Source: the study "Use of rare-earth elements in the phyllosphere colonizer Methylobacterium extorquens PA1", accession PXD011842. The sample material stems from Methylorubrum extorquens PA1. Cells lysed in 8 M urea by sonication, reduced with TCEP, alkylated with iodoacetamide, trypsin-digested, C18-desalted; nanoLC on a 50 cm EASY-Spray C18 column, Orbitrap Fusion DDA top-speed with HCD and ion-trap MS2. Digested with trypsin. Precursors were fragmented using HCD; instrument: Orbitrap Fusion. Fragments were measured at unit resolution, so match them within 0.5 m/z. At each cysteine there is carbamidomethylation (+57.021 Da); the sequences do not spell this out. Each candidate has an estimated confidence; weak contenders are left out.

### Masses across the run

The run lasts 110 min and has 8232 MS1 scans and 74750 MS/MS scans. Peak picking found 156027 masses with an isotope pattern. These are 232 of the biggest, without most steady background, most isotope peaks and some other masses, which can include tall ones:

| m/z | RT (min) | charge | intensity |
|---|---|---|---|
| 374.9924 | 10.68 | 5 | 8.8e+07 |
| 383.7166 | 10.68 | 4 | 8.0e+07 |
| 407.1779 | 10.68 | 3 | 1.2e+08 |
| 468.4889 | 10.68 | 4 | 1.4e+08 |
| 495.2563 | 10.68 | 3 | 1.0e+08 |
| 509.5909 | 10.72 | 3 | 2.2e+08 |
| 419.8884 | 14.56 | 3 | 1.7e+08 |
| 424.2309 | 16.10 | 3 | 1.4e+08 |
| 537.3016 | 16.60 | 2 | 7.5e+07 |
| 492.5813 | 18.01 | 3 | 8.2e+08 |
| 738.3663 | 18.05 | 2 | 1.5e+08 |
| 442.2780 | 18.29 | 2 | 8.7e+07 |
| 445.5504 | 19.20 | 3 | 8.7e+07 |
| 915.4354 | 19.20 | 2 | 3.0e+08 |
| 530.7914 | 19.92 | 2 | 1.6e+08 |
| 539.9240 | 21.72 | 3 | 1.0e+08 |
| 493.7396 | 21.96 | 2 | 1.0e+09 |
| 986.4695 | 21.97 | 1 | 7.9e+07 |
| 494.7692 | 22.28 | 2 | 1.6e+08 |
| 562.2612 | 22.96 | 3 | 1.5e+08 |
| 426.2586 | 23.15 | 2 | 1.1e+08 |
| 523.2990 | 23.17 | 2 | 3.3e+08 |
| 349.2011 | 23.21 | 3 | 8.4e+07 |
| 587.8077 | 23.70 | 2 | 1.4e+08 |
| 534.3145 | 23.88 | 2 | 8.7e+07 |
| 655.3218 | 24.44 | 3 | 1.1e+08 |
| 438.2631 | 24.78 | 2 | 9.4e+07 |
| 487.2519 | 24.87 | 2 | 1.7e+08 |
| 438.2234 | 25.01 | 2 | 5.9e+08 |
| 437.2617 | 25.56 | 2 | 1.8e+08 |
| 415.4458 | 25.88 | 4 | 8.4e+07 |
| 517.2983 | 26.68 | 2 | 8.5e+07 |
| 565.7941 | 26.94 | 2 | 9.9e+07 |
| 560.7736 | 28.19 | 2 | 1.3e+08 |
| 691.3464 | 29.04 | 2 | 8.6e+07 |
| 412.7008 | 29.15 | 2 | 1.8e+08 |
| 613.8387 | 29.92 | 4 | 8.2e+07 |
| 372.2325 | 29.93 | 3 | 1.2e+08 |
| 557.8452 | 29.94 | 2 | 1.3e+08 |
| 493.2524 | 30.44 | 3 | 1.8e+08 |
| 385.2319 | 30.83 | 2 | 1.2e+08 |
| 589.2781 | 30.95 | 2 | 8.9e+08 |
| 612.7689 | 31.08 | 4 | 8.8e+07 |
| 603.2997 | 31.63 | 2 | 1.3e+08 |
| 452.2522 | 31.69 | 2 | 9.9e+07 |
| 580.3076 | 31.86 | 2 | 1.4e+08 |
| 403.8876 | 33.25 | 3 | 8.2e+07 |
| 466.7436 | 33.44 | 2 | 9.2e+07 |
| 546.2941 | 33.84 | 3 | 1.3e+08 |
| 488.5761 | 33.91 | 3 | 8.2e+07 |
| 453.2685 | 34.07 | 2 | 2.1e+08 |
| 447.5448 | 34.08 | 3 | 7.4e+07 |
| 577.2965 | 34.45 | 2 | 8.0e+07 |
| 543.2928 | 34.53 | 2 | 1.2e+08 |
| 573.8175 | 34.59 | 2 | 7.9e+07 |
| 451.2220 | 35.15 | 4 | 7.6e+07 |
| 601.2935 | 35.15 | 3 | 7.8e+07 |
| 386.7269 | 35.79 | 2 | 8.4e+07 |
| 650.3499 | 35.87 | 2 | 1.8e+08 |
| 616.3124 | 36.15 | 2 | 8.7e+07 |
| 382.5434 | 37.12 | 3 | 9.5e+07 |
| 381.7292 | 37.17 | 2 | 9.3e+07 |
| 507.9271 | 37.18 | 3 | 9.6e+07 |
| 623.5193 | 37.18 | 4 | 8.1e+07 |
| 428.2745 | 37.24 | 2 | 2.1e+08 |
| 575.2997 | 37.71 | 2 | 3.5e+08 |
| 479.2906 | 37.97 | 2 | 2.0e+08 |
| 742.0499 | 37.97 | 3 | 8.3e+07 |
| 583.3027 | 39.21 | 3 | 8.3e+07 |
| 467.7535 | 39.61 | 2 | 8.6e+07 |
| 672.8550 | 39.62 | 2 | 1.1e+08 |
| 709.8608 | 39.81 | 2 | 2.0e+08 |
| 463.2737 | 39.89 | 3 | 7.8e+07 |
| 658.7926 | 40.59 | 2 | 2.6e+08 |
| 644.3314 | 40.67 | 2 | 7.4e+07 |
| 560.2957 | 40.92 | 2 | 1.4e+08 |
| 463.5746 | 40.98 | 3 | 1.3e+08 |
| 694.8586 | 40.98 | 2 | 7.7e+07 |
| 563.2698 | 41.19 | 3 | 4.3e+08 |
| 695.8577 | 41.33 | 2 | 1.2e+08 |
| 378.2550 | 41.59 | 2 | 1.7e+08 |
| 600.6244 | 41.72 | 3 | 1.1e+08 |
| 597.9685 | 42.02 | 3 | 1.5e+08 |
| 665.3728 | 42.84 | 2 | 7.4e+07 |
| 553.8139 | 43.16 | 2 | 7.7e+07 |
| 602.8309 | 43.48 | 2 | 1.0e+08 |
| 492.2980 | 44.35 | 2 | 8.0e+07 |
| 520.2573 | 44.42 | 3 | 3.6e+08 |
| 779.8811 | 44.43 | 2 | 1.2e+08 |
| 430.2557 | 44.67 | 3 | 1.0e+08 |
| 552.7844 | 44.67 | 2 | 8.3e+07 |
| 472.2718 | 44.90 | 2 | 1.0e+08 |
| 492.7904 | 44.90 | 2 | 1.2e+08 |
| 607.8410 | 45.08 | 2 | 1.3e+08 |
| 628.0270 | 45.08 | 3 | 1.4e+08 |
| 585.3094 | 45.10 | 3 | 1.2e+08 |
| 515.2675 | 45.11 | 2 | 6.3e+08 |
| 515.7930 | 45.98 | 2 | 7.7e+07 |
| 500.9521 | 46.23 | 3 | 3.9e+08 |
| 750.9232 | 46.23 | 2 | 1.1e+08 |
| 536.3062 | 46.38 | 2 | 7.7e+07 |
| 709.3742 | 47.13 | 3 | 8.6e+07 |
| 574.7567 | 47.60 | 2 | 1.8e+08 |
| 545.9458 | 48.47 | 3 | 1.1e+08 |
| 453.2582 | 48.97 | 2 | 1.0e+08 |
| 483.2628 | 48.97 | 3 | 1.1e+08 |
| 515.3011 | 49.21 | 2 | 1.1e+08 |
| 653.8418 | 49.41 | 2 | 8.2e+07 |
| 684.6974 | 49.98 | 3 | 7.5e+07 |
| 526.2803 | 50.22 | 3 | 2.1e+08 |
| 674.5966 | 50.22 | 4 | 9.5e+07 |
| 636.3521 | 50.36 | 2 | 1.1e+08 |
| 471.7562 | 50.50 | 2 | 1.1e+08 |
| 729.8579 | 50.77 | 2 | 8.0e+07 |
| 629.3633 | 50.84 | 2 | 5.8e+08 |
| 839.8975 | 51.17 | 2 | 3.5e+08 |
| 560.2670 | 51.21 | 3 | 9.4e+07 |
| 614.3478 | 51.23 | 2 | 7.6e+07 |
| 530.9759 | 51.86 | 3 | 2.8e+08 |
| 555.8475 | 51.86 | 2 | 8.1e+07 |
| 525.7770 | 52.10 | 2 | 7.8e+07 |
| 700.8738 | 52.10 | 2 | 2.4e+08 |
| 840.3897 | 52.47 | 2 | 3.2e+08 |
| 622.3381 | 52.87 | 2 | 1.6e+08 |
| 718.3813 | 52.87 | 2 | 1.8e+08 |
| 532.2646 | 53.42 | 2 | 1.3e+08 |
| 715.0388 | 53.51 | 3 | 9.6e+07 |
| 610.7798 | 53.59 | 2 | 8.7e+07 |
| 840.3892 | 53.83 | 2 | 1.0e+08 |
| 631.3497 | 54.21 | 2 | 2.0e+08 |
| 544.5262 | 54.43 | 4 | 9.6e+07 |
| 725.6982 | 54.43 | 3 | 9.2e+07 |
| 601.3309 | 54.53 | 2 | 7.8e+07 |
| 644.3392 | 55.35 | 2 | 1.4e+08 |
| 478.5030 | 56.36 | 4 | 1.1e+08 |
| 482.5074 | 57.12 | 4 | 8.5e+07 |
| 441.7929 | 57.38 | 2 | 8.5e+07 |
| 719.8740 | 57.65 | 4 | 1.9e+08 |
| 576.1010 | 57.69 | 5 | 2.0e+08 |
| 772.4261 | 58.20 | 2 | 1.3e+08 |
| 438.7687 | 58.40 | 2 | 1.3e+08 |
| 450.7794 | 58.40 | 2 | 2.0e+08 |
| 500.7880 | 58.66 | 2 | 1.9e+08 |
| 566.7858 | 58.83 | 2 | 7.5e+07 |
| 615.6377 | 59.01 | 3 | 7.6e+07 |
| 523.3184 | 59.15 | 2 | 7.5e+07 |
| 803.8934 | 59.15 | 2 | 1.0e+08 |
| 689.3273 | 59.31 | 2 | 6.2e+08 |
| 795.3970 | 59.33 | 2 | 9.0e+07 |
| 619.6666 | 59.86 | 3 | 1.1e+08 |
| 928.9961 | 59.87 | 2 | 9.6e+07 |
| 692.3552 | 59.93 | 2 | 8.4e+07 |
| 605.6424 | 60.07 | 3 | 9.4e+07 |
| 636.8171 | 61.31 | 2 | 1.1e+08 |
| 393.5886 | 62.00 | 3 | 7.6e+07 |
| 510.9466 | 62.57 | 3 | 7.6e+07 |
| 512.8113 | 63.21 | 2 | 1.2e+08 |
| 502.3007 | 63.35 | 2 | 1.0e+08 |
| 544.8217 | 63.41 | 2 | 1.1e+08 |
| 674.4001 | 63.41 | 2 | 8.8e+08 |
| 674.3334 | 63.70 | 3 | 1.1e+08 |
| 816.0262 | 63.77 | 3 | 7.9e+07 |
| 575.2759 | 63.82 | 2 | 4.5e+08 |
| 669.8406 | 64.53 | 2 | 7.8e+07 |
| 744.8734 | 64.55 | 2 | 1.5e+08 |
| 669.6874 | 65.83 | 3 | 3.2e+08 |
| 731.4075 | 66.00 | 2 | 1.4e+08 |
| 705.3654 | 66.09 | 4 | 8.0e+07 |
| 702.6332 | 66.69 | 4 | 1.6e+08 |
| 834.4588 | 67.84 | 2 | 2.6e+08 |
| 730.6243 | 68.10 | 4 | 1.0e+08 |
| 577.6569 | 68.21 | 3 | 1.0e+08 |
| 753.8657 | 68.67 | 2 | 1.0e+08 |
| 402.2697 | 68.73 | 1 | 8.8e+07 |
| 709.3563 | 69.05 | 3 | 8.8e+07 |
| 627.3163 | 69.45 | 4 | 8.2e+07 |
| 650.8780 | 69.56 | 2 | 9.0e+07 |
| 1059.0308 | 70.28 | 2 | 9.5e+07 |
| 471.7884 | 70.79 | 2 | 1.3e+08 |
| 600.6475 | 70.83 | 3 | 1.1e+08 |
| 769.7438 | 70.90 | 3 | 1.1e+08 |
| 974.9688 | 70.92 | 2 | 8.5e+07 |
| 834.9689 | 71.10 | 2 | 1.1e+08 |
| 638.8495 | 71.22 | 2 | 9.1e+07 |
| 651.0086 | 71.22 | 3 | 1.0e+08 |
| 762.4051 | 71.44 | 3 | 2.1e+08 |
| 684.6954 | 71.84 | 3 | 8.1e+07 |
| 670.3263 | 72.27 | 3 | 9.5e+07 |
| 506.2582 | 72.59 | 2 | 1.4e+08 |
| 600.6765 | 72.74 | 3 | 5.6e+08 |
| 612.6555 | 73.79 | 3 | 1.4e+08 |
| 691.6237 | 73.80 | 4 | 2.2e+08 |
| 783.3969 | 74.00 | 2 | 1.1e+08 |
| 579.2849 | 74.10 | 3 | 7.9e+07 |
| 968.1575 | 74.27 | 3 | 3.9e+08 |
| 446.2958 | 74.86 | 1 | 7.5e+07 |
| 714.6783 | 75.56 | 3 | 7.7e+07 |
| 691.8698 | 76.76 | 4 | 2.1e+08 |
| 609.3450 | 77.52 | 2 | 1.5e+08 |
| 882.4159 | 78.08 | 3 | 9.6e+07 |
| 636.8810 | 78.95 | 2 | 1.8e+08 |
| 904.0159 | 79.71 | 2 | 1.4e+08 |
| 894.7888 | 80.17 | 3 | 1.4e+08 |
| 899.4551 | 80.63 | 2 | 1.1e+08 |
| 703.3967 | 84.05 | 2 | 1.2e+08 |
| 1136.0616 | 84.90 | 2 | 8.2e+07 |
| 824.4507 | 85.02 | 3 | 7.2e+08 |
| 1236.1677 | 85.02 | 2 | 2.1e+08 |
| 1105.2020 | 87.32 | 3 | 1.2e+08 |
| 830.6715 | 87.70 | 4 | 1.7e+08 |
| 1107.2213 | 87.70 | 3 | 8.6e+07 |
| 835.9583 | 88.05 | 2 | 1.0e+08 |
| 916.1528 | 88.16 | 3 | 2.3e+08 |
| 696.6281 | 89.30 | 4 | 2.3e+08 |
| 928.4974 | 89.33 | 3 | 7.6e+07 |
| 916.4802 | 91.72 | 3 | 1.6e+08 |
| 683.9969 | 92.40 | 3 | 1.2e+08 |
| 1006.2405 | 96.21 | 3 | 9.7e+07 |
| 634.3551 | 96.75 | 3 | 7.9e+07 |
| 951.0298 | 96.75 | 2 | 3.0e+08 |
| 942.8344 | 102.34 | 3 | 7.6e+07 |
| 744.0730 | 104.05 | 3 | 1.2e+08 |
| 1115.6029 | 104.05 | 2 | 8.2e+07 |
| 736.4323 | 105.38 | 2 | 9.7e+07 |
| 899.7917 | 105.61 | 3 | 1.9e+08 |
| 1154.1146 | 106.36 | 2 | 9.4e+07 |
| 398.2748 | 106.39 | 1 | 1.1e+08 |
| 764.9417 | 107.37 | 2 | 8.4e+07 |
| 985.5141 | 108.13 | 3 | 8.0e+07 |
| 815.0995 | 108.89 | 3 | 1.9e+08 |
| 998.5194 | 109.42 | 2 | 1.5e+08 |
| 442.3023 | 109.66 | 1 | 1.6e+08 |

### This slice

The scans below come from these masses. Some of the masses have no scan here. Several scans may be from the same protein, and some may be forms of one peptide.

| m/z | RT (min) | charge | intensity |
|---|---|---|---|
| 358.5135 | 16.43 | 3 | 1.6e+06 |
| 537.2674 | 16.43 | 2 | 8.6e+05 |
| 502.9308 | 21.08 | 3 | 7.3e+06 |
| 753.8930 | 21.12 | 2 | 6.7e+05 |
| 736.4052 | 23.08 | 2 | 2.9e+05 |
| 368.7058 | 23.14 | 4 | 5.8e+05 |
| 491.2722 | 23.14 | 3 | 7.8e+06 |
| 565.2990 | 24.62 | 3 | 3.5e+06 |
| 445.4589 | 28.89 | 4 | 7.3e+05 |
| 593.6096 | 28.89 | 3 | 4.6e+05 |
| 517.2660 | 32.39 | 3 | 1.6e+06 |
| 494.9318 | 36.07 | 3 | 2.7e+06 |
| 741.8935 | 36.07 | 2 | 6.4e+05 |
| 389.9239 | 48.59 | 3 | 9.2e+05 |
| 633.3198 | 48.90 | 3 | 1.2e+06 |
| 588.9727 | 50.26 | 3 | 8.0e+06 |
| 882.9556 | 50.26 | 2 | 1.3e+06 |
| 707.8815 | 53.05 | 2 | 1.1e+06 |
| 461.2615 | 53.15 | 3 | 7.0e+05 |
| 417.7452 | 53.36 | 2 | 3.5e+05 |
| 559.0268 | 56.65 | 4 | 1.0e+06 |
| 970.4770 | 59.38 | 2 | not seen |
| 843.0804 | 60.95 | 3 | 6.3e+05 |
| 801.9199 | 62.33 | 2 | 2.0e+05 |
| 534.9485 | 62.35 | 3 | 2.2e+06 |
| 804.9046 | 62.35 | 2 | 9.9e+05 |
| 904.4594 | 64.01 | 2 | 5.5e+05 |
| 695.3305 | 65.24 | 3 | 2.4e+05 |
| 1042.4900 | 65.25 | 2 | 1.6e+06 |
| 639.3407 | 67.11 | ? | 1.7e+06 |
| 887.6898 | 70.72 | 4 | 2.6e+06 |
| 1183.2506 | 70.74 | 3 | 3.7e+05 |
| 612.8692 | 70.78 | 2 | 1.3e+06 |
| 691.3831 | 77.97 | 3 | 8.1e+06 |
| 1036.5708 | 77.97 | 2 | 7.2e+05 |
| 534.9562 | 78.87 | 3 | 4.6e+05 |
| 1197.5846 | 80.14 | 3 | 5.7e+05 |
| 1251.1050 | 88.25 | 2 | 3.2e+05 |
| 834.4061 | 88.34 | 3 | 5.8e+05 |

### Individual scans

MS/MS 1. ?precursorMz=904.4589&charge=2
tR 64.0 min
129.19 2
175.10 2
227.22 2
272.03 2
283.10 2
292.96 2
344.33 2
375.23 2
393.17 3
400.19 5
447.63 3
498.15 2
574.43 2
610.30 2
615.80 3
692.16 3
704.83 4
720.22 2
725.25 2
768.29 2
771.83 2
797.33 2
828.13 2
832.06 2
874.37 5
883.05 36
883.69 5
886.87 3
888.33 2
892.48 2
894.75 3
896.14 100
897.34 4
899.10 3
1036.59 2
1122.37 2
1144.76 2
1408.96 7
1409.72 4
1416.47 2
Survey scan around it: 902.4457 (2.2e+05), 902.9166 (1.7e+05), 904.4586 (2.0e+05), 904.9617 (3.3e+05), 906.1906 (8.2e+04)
Peak annotations:
ion	m/z
y3	393.17
b3	400.19
y12++	704.83
b8	894.75
y12	1408.96
First choice: [Carbamyl]-RAEPGQLVTQYEFAR, 35%; or something unlisted, 65%
Protein: Phosphomethylpyrimidine synthase (thiC, B7KV83, Methylorubrum extorquens), if the peptide is right

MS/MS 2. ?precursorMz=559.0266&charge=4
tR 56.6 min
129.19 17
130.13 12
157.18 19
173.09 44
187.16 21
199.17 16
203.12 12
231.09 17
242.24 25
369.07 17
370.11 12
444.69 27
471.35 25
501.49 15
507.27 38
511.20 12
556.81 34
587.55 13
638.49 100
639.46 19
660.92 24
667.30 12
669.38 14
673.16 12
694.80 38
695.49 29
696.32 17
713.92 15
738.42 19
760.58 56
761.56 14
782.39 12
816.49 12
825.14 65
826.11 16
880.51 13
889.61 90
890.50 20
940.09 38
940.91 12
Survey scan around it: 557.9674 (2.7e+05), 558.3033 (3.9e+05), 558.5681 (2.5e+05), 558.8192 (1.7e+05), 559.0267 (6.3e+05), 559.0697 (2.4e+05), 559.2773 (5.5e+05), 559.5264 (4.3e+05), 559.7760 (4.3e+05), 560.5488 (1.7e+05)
Peak annotations:
ion	m/z
b2	129.19
y1-H2O	157.18
b3	242.24
y12+++ or y8++	507.27
y9++	556.81
y10++	638.49
y11++	694.80
y12++	760.58
y13++	825.14
y14-H2O++	880.51
y14++	889.61
y15++	940.09
First choice: AGIITEEMIYVAHRENACR, 99%
Protein: Phosphomethylpyrimidine synthase (thiC, B7KV83, Methylorubrum extorquens)

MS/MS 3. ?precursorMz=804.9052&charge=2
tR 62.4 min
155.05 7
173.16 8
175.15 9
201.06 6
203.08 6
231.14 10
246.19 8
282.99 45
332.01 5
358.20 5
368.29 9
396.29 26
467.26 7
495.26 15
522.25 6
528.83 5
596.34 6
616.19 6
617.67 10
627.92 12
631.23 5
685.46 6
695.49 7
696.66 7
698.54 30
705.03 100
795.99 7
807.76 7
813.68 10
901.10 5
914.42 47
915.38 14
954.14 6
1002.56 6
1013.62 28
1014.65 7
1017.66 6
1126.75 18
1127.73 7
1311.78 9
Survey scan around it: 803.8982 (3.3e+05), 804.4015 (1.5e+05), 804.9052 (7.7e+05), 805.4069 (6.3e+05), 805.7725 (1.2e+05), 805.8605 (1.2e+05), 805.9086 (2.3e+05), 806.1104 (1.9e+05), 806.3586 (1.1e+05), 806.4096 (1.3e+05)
Peak annotations:
ion	m/z
a2	173.16
y1	175.15
b2	201.06
y2	246.19
y4	522.25
b6	596.34
y10++	627.92
y5	685.46
b7	695.49
y12++	705.03
precursor-H2O++	795.99
y6	813.68
y7	914.42
y7 iso1	915.38
y8	1013.62
y8 iso1	1014.65
y9	1126.75
y9 iso1	1127.73
y11	1311.78
First choice: AEPGQLVTQYEFAR, 99%
Protein: Phosphomethylpyrimidine synthase (thiC, B7KV83, Methylorubrum extorquens)

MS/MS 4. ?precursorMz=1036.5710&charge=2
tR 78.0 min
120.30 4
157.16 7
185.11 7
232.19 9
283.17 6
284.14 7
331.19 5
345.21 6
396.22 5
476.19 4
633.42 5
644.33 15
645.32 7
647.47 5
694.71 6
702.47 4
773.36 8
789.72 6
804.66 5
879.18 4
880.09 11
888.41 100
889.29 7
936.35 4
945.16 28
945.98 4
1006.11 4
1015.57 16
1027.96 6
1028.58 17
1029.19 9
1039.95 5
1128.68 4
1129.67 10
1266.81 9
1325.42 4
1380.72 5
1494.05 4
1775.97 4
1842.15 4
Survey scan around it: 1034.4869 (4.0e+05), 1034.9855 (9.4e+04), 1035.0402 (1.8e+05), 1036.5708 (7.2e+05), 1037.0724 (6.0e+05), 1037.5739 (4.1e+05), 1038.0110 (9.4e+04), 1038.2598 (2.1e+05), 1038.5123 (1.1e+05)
Peak annotations:
ion	m/z
b2	185.11
y2	232.19
y3	345.21
y11++	633.42
y6	644.33
y6 iso1	645.32
y7	773.36
y16-H2O++	879.18
y16++	888.41
y9	1015.57
y10	1128.68
First choice: AIIPANINHLELEPMAIGR, 99%
Protein: Phosphomethylpyrimidine synthase (thiC, B7KV83, Methylorubrum extorquens)

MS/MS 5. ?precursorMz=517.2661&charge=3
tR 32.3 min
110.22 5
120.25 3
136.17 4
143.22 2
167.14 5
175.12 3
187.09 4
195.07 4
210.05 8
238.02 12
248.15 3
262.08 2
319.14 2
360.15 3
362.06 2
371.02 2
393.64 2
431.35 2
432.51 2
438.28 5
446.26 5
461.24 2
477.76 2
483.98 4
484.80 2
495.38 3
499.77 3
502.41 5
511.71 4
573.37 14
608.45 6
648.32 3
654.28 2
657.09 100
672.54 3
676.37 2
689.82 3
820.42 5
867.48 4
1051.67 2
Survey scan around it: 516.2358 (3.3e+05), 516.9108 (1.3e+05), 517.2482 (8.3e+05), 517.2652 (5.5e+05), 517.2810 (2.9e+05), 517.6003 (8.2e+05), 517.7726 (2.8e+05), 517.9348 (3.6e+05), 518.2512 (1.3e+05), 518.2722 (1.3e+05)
Peak annotations:
ion	m/z
H immonium	110.22
y1	175.12
a2	210.05
b2	238.02
y2	262.08
y4	446.26
b9++	495.38
y11++	608.45
y12++	657.09
y6	676.37
First choice: [Carbamyl]-GHPAAQLRDDALSR, 80%; or something unlisted, 20%
Protein: Phosphomethylpyrimidine synthase (thiC, B7KV83, Methylorubrum extorquens), if the peptide is right

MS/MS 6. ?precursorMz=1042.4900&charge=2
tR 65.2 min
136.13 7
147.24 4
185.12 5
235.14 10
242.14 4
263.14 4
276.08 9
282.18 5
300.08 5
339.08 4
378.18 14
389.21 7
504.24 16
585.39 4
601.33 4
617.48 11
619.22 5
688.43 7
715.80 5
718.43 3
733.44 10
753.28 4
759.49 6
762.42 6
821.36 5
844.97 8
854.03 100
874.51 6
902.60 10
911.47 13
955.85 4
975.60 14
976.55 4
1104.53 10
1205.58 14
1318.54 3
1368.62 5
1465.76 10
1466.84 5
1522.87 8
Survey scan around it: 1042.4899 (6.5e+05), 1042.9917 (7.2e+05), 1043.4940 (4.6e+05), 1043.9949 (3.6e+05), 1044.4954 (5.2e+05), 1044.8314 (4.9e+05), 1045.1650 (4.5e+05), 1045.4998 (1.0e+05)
Peak annotations:
ion	m/z
Y immonium	136.13
y1	147.24
a2	235.14
b2	263.14
y2	276.08
b3	378.18
y3	389.21
y4	504.24
b6-H2O	601.33
y5	617.48
b6	619.22
y6	688.43
y13++	733.44
y7	759.49
y16-H2O++	844.97
y16++	854.03
y8	874.51
y17-H2O++	902.60
y17++	911.47
y9	975.60
y9 iso1	976.55
y10	1104.53
y11	1205.58
y13	1465.76
y13 iso1	1466.84
y14	1522.87
First choice: VYDPSGPYTETDAAIDLEK, 99%
Protein: Phosphomethylpyrimidine synthase (thiC, B7KV83, Methylorubrum extorquens)

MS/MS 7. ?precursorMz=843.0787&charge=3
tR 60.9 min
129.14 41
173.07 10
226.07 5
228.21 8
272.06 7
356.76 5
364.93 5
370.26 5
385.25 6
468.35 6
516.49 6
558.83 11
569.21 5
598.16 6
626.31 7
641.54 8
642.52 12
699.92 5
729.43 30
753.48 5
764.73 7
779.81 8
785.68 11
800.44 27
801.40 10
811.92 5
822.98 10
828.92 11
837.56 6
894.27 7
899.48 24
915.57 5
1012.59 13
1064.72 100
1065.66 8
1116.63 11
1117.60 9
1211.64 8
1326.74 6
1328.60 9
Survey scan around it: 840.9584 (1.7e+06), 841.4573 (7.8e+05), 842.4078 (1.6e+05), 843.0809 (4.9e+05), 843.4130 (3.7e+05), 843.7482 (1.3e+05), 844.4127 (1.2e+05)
Peak annotations:
ion	m/z
b1	173.07
b2	272.06
b5	626.31
y6	729.43
y7	800.44
y7 iso1	801.40
y17++	894.27
y8	899.48
y9	1012.59
y20++	1064.72
y12	1326.74
First choice: [Carbamyl]-EVKPEDNGFAAADKLVAPCPAER, 40%; or something unlisted, 60%
Protein: Phosphomethylpyrimidine synthase (thiC, B7KV83, Methylorubrum extorquens), if the peptide is right

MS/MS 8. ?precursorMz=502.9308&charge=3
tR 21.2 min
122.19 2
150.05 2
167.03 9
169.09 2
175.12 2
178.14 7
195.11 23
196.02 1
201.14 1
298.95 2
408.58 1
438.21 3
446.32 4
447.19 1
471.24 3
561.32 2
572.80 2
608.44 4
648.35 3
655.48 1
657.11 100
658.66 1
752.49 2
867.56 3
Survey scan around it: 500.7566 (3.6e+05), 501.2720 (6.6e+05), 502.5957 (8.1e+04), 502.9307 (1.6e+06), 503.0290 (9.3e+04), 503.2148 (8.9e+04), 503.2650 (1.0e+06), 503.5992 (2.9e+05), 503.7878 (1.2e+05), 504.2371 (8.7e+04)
Peak annotations:
ion	m/z
a2	167.03
y1	175.12
b2	195.11
y4	446.32
y4 iso1	447.19
y5	561.32
y11++	608.44
y12++	657.11
First choice: GHPAAQLRDDALSR, 90%
Protein: Phosphomethylpyrimidine synthase (thiC, B7KV83, Methylorubrum extorquens)

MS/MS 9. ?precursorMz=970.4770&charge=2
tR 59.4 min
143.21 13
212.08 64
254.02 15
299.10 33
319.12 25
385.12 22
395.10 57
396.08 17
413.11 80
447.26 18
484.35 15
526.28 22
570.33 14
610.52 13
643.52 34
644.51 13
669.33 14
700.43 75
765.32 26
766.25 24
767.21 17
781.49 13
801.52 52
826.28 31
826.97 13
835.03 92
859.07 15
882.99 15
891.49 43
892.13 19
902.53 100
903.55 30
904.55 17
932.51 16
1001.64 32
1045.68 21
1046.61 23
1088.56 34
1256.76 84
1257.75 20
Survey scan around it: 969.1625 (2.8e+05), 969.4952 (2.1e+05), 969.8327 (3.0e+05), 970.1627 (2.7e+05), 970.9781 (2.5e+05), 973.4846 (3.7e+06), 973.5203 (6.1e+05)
Peak annotations:
ion	m/z
b2-H2O	254.02
y3	319.12
y4	447.26
b5	570.33
y6	643.52
y6 iso1	644.51
y7	700.43
b7	781.49
y8	801.52
y17++	835.03
y18++	891.49
y9	902.53
y9 iso1	903.55
y10	1001.64
y11	1088.56
y13	1256.76
y13 iso1	1257.75
First choice: [Carbamyl]-DLPNSNPASVTTGPVQGSR, 80%; or something unlisted, 20%
Protein: Phosphomethylpyrimidine synthase (thiC, B7KV83, Methylorubrum extorquens), if the peptide is right

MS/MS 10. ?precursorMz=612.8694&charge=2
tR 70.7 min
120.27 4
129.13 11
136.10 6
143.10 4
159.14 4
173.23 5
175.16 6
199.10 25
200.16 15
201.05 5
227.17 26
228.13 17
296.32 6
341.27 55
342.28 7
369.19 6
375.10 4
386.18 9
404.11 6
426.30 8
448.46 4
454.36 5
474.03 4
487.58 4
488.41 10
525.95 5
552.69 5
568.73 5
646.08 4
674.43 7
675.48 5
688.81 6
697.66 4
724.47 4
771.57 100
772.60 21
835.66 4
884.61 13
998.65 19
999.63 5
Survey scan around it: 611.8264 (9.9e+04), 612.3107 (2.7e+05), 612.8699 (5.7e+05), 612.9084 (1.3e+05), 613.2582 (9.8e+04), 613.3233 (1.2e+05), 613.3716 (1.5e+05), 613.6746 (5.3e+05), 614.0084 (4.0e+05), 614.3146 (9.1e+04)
Peak annotations:
ion	m/z
y1	175.16
a2	199.10
b2	227.17
b3	341.27
y7++	386.18
a4	426.30
b4	454.36
y4	488.41
y6	674.43
y7	771.57
y7 iso1	772.60
y8	884.61
y9	998.65
y9 iso1	999.63
First choice: ILNLPADITVR, 99%
Protein: DUF1499 domain-containing protein (BK022_05085, A0A1S1PBY1, Methylorubrum extorquens)

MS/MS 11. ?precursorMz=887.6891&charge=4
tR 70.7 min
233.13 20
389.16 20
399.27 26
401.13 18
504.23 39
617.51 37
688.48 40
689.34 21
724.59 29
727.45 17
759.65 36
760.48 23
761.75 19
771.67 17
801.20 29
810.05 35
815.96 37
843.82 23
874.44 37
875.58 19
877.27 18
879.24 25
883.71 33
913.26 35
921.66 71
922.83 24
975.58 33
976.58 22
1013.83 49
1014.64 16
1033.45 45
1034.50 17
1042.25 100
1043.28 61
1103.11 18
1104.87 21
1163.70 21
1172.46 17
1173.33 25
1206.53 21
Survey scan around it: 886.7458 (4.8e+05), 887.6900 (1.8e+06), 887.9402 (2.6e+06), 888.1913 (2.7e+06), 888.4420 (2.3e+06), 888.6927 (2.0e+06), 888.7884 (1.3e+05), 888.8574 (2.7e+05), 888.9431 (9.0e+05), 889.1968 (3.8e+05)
Compared with scan 6, this peptide measures about 1463.76 Da heavier. Shared peaks include scan 6's y3, y4, y5, y6, y7, y8 and y9.
Peak annotations:
ion	m/z
y3	389.16
a4	399.27
y4	504.23
y5	617.51
y6	688.48
y6 iso1	689.34
b20+++	727.45
y7	759.65
y7 iso1	760.48
y8	874.44
y8 iso1	875.58
b16++	921.66
y9	975.58
y9 iso1	976.58
b18++	1013.83
b19++	1042.25
b21++	1172.46
First choice: EIALSDPKEEPVRVYDPSGPYTETDAAIDLEK, 90%
Protein: Phosphomethylpyrimidine synthase (thiC, B7KV83, Methylorubrum extorquens)

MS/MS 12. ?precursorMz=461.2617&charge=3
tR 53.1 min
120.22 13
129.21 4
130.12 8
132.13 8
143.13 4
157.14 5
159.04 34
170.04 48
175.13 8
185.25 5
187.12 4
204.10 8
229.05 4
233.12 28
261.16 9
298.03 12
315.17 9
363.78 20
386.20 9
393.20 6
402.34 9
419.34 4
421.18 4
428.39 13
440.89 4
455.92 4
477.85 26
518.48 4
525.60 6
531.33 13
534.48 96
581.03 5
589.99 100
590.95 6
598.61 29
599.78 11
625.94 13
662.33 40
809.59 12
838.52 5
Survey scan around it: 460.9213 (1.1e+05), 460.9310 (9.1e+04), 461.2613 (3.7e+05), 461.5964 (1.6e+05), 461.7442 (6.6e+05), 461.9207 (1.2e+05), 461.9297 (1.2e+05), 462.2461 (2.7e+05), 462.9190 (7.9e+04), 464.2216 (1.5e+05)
Peak annotations:
ion	m/z
y1-H2O	157.14
W immonium	159.04
y1	175.13
b2-NH3	298.03
b2	315.17
y7++	363.78
y4	386.20
y8-H2O++	419.34
y8++ or b3	428.39
y9++	477.85
y10++	534.48
y11++	598.61
y8-NH3	838.52
First choice: WQIVEAIRPGGR, 99%
Protein: DUF1499 domain-containing protein (BK022_05085, A0A1S1PBY1, Methylorubrum extorquens)

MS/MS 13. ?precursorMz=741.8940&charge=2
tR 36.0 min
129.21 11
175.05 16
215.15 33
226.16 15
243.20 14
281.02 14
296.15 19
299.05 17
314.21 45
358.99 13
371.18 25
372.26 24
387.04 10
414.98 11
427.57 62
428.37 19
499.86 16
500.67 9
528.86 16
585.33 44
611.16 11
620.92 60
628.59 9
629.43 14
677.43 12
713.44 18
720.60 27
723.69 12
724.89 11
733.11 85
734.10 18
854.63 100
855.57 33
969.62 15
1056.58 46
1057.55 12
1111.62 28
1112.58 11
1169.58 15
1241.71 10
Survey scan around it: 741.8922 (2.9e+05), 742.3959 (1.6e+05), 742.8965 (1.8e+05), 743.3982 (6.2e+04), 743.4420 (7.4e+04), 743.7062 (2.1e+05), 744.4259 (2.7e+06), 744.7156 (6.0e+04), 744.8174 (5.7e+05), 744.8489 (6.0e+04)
Peak annotations:
ion	m/z
y1	175.05
a2	215.15
b2	243.20
b3-H2O	296.15
b3	314.21
y3	371.18
y9++	528.86
y10++	585.33
y11++	620.92
y5 or b6	629.43
y12++	677.43
precursor-H2O++	733.11
y7	854.63
y7 iso1	855.57
y8	969.62
y9	1056.58
y9 iso1	1057.55
y10	1169.58
First choice: EIALSDPKEEPVR, 99%
Protein: Phosphomethylpyrimidine synthase (thiC, B7KV83, Methylorubrum extorquens)

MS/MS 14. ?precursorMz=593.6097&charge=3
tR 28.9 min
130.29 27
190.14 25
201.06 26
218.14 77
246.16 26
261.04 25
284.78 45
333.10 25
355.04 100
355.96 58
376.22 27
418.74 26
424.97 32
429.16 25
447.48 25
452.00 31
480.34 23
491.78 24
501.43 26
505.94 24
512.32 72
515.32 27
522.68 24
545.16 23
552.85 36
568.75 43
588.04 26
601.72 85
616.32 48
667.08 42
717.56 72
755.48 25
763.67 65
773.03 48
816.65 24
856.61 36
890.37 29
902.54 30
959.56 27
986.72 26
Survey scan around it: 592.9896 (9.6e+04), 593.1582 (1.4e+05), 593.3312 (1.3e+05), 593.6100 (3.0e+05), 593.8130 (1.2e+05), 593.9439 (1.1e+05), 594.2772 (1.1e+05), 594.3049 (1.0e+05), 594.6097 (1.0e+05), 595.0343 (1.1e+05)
Peak annotations:
ion	m/z
y1-NH3	130.29
a2	190.14
b2	218.14
b4-H2O	429.16
y8++	452.00
y9++	480.34
y4	512.32
y10++ or b15+++	545.16
precursor-H2O+++	588.04
y11++	601.72
y12++	667.08
y13++	717.56
y8	902.54
y9	959.56
First choice: GCQTMIEGPGHVPMHK, 99%
Protein: Phosphomethylpyrimidine synthase (thiC, B7KV83, Methylorubrum extorquens)

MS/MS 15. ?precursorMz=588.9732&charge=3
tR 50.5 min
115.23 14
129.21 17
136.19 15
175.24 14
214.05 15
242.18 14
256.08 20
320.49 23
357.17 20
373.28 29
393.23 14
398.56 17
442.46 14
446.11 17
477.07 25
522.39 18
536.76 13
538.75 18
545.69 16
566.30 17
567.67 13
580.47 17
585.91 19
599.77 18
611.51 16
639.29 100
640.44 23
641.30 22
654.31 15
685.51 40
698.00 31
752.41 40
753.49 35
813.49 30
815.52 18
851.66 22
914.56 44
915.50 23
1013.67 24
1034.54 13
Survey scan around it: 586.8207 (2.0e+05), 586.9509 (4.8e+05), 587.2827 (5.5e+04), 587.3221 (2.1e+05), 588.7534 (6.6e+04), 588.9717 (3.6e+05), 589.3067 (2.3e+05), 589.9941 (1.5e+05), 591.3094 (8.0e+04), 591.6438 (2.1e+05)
Relative to scan 3, the neutral mass is about 156.10 Da heavier. The peaks in common include that scan's y1, y4, y5, y6, y7 and y8. Moved by the same mass: that scan's b2 to 357.17 (b3 here), b6 to 752.41 (b7 here), b7 to 851.66 (b8 here).
Peak annotations:
ion	m/z
a1	129.21
Y immonium	136.19
y1	175.24
b6++	320.49
b3	357.17
y3	393.23
b9++	477.07
y4	522.39
a6	611.51
b6	639.29
b6 iso1	640.44
y5	685.51
b7	752.41
y6	813.49
b8	851.66
y7	914.56
y7 iso1	915.50
y8	1013.67
First choice: RAEPGQLVTQYEFAR, 99%
Protein: Phosphomethylpyrimidine synthase (thiC, B7KV83, Methylorubrum extorquens)

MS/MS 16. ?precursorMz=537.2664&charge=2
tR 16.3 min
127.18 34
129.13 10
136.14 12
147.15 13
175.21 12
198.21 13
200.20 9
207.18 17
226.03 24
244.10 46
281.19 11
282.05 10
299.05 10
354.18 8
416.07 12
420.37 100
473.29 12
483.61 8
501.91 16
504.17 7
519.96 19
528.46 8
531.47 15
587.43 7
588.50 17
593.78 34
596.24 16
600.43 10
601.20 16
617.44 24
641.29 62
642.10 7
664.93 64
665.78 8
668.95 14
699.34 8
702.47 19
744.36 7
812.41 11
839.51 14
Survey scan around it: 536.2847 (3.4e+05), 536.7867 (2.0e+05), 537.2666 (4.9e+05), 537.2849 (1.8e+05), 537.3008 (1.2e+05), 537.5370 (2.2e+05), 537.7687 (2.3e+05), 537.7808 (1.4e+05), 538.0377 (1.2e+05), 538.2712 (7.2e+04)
Peak annotations:
ion	m/z
y1-H2O	129.13
Y immonium	136.14
y1	147.15
a2	207.18
y2	244.10
b3-H2O	354.18
y7++	420.37
y8++	501.91
precursor-H2O++	528.46
y5	587.43
b6-H2O	699.34
y6	702.47
b7-H2O	812.41
y7	839.51
First choice: AYHDETLPK, 99%
Protein: Phosphomethylpyrimidine synthase (thiC, B7KV83, Methylorubrum extorquens)

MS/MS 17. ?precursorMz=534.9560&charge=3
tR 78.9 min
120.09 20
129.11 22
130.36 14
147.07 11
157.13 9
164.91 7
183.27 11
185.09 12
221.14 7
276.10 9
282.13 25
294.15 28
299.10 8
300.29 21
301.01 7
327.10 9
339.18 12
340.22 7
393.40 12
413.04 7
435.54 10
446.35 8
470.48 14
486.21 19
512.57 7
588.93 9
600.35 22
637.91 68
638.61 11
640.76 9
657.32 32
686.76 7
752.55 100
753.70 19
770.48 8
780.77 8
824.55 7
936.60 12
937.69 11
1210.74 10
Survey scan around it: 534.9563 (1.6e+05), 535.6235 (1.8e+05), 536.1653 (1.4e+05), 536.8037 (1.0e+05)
Peak annotations:
ion	m/z
F immonium	120.09
a2 or y1-H2O	129.11
y1	147.07
b2	157.13
y2	294.15
y3	393.40
y10++	637.91
y13++	752.55
b8	780.77
y7	936.60
b11	1210.74
First choice: VGGDPLKLDWEVFK, 99%
Protein: Phosphomethylpyrimidine synthase (thiC, B7KV83, Methylorubrum extorquens)

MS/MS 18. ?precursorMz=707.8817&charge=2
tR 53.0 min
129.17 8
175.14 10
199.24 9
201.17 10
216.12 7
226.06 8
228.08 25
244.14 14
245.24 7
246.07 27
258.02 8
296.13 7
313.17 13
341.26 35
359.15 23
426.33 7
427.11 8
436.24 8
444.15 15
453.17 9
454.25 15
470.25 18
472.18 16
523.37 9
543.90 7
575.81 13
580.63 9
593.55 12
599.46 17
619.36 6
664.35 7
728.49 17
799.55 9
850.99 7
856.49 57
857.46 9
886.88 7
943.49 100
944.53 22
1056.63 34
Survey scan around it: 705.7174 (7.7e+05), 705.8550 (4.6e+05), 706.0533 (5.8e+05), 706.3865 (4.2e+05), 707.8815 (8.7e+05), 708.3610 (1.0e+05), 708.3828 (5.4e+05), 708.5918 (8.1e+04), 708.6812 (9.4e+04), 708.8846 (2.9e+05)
Peak annotations:
ion	m/z
y1	175.14
b3-H2O	228.08
b3	246.07
b4-H2O	341.26
b4	359.15
a5	444.15
y4-NH3	453.17
b5-H2O	454.25
y4	470.25
b5	472.18
y5	599.46
y6	728.49
y7	799.55
y8	856.49
y8 iso1	857.46
y9	943.49
y9 iso1	944.53
y10	1056.63
First choice: TGSLLSGAEEPVVR, 99%
Protein: Cell division ATP-binding protein FtsE (ftsE, A0A2N9AQ83, Methylorubrum extorquens)

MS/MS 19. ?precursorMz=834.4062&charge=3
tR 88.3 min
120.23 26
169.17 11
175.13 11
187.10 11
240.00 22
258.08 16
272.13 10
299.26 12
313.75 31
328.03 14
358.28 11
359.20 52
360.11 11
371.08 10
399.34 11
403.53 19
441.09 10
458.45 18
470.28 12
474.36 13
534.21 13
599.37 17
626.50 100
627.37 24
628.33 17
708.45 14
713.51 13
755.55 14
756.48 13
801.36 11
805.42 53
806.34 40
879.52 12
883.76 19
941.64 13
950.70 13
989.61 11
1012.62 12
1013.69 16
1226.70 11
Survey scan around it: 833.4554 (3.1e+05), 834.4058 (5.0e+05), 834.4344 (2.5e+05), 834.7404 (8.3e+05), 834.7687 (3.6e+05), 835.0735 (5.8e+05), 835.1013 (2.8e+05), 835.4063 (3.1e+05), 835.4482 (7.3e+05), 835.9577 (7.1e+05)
Peak annotations:
ion	m/z
b2-H2O	169.17
y1	175.13
b2	187.10
a3	258.08
b4	399.34
y7++	403.53
b5	470.28
y6	708.45
y7	805.42
First choice: ADVLAMEEAGIVIGQAQPMSDAER, 90%
Protein: Phosphomethylpyrimidine synthase (thiC, B7KV83, Methylorubrum extorquens)

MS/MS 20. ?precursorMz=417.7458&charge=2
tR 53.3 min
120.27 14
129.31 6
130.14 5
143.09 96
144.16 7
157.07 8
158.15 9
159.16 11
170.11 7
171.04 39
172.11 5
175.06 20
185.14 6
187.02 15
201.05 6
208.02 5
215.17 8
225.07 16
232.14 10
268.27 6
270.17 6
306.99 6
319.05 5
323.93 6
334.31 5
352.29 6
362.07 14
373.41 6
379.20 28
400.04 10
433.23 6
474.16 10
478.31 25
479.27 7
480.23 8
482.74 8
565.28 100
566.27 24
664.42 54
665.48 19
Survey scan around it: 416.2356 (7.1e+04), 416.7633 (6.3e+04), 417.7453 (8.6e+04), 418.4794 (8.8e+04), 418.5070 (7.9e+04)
Peak annotations:
ion	m/z
F immonium	120.27
a2	143.09
y1-H2O	157.07
y1-NH3	158.15
b2	171.04
y1	175.06
y2-NH3	215.17
y2	232.14
b3	270.17
y3-NH3	362.07
y3	379.20
y4	478.31
y4 iso1	479.27
y5	565.28
y5 iso1	566.27
y6	664.42
y6 iso1	665.48
First choice: GIVSVFGR, 99%
Protein: Cell division ATP-binding protein FtsE (ftsE, A0A2N9AQ83, Methylorubrum extorquens)

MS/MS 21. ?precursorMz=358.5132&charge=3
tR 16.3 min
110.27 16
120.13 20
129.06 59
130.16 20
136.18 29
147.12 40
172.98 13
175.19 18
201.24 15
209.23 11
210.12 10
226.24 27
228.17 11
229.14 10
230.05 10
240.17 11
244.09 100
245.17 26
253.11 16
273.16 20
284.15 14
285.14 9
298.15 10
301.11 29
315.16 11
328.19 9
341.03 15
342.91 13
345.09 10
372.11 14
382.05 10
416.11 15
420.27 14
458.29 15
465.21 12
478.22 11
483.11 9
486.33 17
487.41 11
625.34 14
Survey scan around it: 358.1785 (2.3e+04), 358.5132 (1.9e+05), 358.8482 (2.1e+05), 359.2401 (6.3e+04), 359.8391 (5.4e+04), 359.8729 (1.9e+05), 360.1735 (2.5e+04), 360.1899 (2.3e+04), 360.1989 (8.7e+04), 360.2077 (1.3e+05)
Peak annotations:
ion	m/z
y1-H2O	129.06
Y immonium	136.18
y1	147.12
y2 or b4++	244.09
b3	372.11
y7++	420.27
y4	458.29
First choice: AYHDETLPK, 99%
Protein: Phosphomethylpyrimidine synthase (thiC, B7KV83, Methylorubrum extorquens)

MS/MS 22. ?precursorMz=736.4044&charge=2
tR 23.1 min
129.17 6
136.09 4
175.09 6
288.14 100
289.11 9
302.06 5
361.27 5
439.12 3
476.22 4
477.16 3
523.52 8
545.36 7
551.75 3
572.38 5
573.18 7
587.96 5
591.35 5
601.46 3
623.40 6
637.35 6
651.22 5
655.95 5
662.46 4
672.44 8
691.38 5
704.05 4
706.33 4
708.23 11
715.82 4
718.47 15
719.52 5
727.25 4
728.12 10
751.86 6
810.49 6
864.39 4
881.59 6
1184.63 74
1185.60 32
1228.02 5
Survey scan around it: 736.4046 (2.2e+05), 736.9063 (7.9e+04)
Peak annotations:
ion	m/z
Y immonium	136.09
y1	175.09
y2	288.14
b5-H2O	573.18
b5	591.35
b6	662.46
y12++	672.44
precursor-NH3++	728.12
y7	810.49
y8	881.59
b11	1184.63
b11 iso1	1185.60
First choice: KVYAEAPGRPDIR, 99%
Protein: Phosphomethylpyrimidine synthase (thiC, B7KV83, Methylorubrum extorquens)

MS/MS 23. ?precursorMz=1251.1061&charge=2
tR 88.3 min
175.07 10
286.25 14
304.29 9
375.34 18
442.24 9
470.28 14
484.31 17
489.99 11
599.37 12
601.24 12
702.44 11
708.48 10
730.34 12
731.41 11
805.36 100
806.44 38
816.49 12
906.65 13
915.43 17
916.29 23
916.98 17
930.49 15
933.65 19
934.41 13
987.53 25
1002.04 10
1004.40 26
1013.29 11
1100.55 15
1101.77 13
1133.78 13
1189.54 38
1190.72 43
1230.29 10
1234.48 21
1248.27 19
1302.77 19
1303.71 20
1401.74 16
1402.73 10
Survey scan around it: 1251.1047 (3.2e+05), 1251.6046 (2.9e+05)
The same neutral mass as scan 19, in a different charge state and at about the same time. Shared peaks include scan 19's b5, y1, y6 and y7.
Peak annotations:
ion	m/z
y1	175.07
b3	286.25
y2	304.29
y3	375.34
a5	442.24
b5	470.28
b6	601.24
a7	702.44
y6	708.48
b7	730.34
y7	805.36
y7 iso1	806.44
y8-H2O	915.43
b9	930.49
y8	933.65
b10	987.53
y9	1004.40
b11	1100.55
y11	1189.54
y12	1302.77
y13	1401.74
y13 iso1	1402.73
First choice: ADVLAMEEAGIVIGQAQPMSDAER, 99%
Protein: Phosphomethylpyrimidine synthase (thiC, B7KV83, Methylorubrum extorquens)

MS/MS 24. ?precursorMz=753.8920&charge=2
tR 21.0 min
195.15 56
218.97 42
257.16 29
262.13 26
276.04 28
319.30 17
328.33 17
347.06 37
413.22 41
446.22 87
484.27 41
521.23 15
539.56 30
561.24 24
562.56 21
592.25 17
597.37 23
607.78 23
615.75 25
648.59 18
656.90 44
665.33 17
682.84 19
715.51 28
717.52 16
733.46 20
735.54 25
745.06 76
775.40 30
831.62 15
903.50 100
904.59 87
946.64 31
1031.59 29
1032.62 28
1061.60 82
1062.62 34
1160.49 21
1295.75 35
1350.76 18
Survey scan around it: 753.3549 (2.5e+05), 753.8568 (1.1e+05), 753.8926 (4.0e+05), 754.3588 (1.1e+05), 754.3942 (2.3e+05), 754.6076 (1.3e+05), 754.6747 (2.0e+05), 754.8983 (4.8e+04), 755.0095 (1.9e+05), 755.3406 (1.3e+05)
The same neutral mass as scan 8, in a different charge state and at about the same time. The peaks in common include that scan's b2, y4, y5 and y12++.
Peak annotations:
ion	m/z
b2	195.15
y2	262.13
y4	446.22
y5	561.24
b6	562.56
y12++	656.90
precursor-H2O++	745.06
b8	831.62
b9	946.64
b10	1061.60
b10 iso1	1062.62
First choice: GHPAAQLRDDALSR, 90%
Protein: Phosphomethylpyrimidine synthase (thiC, B7KV83, Methylorubrum extorquens)

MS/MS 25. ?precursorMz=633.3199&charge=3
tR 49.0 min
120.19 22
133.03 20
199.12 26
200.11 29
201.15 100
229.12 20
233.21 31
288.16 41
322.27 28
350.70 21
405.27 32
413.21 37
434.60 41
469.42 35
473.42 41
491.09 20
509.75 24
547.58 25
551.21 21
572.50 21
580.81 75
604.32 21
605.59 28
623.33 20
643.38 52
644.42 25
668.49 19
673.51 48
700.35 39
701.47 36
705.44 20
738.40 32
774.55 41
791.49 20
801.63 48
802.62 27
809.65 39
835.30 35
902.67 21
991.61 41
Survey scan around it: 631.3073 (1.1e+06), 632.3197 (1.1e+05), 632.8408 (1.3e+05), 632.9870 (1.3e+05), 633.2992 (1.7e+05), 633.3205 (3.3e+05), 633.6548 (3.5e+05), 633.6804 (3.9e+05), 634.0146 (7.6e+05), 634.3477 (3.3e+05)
Peak annotations:
ion	m/z
a2	201.15
b2	229.12
y6++	322.27
y7++	350.70
b6-H2O	623.33
y6	643.38
y6 iso1	644.42
y7	700.35
b7	738.40
b8-H2O	791.49
y8	801.63
y8 iso1	802.62
b17-H2O++ or b8	809.65
y17++	835.30
y9	902.67
First choice: DLPNSNPASVTTGPVQGSR via the M+1 peak, 90%
Protein: Phosphomethylpyrimidine synthase (thiC, B7KV83, Methylorubrum extorquens)

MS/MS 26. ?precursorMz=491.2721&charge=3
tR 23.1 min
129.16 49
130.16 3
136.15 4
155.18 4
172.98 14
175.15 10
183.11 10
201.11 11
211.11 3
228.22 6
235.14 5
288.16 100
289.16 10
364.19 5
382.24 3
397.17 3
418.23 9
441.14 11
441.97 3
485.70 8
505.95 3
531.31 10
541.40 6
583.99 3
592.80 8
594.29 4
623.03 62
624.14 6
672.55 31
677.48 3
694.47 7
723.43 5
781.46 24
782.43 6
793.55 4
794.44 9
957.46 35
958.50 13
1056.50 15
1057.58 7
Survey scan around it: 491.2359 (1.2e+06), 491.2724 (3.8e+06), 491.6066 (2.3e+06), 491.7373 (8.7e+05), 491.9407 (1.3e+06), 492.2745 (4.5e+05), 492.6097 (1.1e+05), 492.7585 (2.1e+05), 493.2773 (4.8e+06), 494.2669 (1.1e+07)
The same neutral mass as scan 22, at another charge and at about the same time. Shared peaks include that scan's y1, y2 and y12++.
Peak annotations:
ion	m/z
Y immonium	136.15
y1	175.15
b2-NH3	211.11
b2	228.22
y2	288.16
y8++	441.14
precursor-H2O+++	485.70
y9++	505.95
y10++	541.40
b11-H2O++	583.99
b11++	592.80
y11++	623.03
y12++	672.55
y7-NH3	793.55
First choice: KVYAEAPGRPDIR, 99%
Protein: Phosphomethylpyrimidine synthase (thiC, B7KV83, Methylorubrum extorquens)

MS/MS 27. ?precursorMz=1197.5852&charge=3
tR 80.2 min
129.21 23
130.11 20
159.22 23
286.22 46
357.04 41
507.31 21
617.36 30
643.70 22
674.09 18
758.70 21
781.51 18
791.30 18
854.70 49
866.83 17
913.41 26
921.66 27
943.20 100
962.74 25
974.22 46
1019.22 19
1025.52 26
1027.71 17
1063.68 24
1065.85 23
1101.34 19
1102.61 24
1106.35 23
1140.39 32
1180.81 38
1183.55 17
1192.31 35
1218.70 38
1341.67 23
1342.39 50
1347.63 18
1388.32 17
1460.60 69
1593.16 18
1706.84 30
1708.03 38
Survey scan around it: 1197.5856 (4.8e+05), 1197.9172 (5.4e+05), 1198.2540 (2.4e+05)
Peak annotations:
ion	m/z
y1-H2O	129.21
b2	286.22
b3	357.04
y5	617.36
b16++	943.20
y26+++	974.22
b19++	1063.68
y30+++	1102.61
y31+++	1140.39
y22++	1218.70
y24++	1347.63
y26++	1460.60
b29-H2O++ or b29-NH3++	1593.16
y16	1706.84
y16 iso1	1708.03
First choice: [Carbamyl]-EIALSDPKEEPVRVYDPSGPYTETDAAIDLEK, 40%; or something unlisted, 60%
Protein: Phosphomethylpyrimidine synthase (thiC, B7KV83, Methylorubrum extorquens), if the peptide is right

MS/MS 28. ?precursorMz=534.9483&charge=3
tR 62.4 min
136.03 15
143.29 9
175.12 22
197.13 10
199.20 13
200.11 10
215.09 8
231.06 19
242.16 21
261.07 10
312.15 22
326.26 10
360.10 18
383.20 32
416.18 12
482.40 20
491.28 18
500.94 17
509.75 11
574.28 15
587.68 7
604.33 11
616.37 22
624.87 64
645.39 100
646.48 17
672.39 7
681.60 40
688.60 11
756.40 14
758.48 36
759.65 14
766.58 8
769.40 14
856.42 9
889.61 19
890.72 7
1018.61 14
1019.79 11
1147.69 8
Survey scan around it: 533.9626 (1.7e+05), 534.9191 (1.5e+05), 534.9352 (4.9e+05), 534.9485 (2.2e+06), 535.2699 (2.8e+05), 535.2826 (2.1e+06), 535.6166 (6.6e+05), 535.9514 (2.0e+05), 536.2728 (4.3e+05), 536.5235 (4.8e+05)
Relative to scan 2, the neutral mass is about 630.25 Da lighter. Recurring here: scan 2's b3. Shifted by that mass, divided by the ion's charge: scan 2's y13++ to 509.75 (y8++ here), y14++ to 574.28 (y9++ here), y15++ to 624.87 (y10++ here).
Peak annotations:
ion	m/z
Y immonium	136.03
y1	175.12
b3	242.16
y2	312.15
y3	383.20
y4	482.40
y8-H2O++	500.94
y8++	509.75
y9++	574.28
y10++	624.87
y5	645.39
y11-H2O++	672.39
y11++	681.60
y6	758.48
y6 iso1	759.65
y13++	766.58
y7	889.61
y7 iso1	890.72
y8	1018.61
y8 iso1	1019.79
y9	1147.69
First choice: AGIITEEMIYVAHR, 99%
Protein: Phosphomethylpyrimidine synthase (thiC, B7KV83, Methylorubrum extorquens)

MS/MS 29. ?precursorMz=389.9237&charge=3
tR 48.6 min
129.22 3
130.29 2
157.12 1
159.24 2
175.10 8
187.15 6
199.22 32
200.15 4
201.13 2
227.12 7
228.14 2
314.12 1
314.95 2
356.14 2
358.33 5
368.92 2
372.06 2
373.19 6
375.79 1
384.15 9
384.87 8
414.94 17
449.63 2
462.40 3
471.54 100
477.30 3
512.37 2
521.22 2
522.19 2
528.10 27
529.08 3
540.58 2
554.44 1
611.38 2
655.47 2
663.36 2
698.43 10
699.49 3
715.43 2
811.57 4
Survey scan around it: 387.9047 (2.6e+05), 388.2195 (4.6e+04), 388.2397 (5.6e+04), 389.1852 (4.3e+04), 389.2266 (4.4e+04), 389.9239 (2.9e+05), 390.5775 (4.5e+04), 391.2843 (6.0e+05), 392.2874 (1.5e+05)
Peak annotations:
ion	m/z
y1	175.10
y3++	187.15
a2	199.22
b2	227.12
y6++	358.33
y3	373.19
precursor-H2O+++	384.15
y7++	414.94
y8-H2O++	462.40
y8++	471.54
y9++	528.10
y6-NH3	698.43
y6-NH3 iso1	699.49
y6	715.43
First choice: LILLSVRPTR, 99%
Protein: Cell division ATP-binding protein FtsE (ftsE, A0A2N9AQ83, Methylorubrum extorquens)

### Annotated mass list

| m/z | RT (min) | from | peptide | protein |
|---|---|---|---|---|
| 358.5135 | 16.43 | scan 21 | AYHDETLPK | thiC |
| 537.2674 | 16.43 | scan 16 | AYHDETLPK | thiC |
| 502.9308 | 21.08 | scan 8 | GHPAAQLRDDALSR | thiC |
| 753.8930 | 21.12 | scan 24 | GHPAAQLRDDALSR | thiC |
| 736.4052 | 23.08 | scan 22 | KVYAEAPGRPDIR | thiC |
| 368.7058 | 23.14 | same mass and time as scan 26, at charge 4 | KVYAEAPGRPDIR | thiC |
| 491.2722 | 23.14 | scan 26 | KVYAEAPGRPDIR | thiC |
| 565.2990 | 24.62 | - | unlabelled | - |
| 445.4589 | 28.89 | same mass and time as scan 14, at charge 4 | GCQTMIEGPGHVPMHK | thiC |
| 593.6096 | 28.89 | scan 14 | GCQTMIEGPGHVPMHK | thiC |
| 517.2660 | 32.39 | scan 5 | [Carbamyl]-GHPAAQLRDDALSR (uncertain) | thiC, if the peptide is right |
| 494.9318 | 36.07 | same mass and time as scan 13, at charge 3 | EIALSDPKEEPVR | thiC |
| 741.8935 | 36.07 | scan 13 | EIALSDPKEEPVR | thiC |
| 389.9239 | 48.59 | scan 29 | LILLSVRPTR | ftsE |
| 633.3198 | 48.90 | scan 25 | DLPNSNPASVTTGPVQGSR via the M+1 peak | thiC |
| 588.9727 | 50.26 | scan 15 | RAEPGQLVTQYEFAR | thiC |
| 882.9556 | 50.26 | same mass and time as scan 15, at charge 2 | RAEPGQLVTQYEFAR | thiC |
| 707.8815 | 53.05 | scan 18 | TGSLLSGAEEPVVR | ftsE |
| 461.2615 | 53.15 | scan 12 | WQIVEAIRPGGR | DUF1499 domain-containing protein (A0A1S1PBY1) |
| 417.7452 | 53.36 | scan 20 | GIVSVFGR | ftsE |
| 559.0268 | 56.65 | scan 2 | AGIITEEMIYVAHRENACR | thiC |
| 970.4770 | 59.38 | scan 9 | [Carbamyl]-DLPNSNPASVTTGPVQGSR (uncertain) | thiC, if the peptide is right |
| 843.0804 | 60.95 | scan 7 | [Carbamyl]-EVKPEDNGFAAADKLVAPCPAER (only a guess) | thiC, if the peptide is right |
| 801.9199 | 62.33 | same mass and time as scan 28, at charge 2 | AGIITEEMIYVAHR | thiC |
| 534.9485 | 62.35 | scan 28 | AGIITEEMIYVAHR | thiC |
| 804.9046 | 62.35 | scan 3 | AEPGQLVTQYEFAR | thiC |
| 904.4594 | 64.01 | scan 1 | [Carbamyl]-RAEPGQLVTQYEFAR (only a guess) | thiC, if the peptide is right |
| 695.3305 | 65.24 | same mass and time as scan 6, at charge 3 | VYDPSGPYTETDAAIDLEK | thiC |
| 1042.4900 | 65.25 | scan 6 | VYDPSGPYTETDAAIDLEK | thiC |
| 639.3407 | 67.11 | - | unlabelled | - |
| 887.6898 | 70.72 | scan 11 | EIALSDPKEEPVRVYDPSGPYTETDAAIDLEK | thiC |
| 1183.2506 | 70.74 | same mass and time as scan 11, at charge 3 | EIALSDPKEEPVRVYDPSGPYTETDAAIDLEK | thiC |
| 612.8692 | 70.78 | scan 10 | ILNLPADITVR | DUF1499 domain-containing protein (A0A1S1PBY1) |
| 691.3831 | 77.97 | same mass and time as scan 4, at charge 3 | AIIPANINHLELEPMAIGR | thiC |
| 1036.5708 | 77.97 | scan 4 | AIIPANINHLELEPMAIGR | thiC |
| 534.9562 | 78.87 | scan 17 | VGGDPLKLDWEVFK | thiC |
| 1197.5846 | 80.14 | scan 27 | [Carbamyl]-EIALSDPKEEPVRVYDPSGPYTETDAAIDLEK (only a guess) | thiC, if the peptide is right |
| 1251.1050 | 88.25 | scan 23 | ADVLAMEEAGIVIGQAQPMSDAER | thiC |
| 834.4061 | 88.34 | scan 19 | ADVLAMEEAGIVIGQAQPMSDAER | thiC |

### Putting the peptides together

- Scans 2, 3, 4, 6, 8, 11, 13, 14, 15, 16, 17, 19, 21, 22, 23, 24, 25, 26 and 28: 15 peptides of Phosphomethylpyrimidine synthase (thiC, B7KV83, Methylorubrum extorquens). These scans cover residues 9-40, 45-76, 124-157, 196-214, 287-300, 411-426, 513-526, 548-556 and 583-606 of its 630 residues. Scans 1, 5, 7, 9 and 27 may belong here too.
- Scans 10 and 12: 2 peptides of DUF1499 domain-containing protein (BK022_05085, A0A1S1PBY1, Methylorubrum extorquens). These scans cover residues 179-190 and 204-214 of its 259 residues.
- Scans 18, 20 and 29: 3 peptides of Cell division ATP-binding protein FtsE (ftsE, A0A2N9AQ83, Methylorubrum extorquens). These scans cover residues 7-20 and 64-81 of its 237 residues.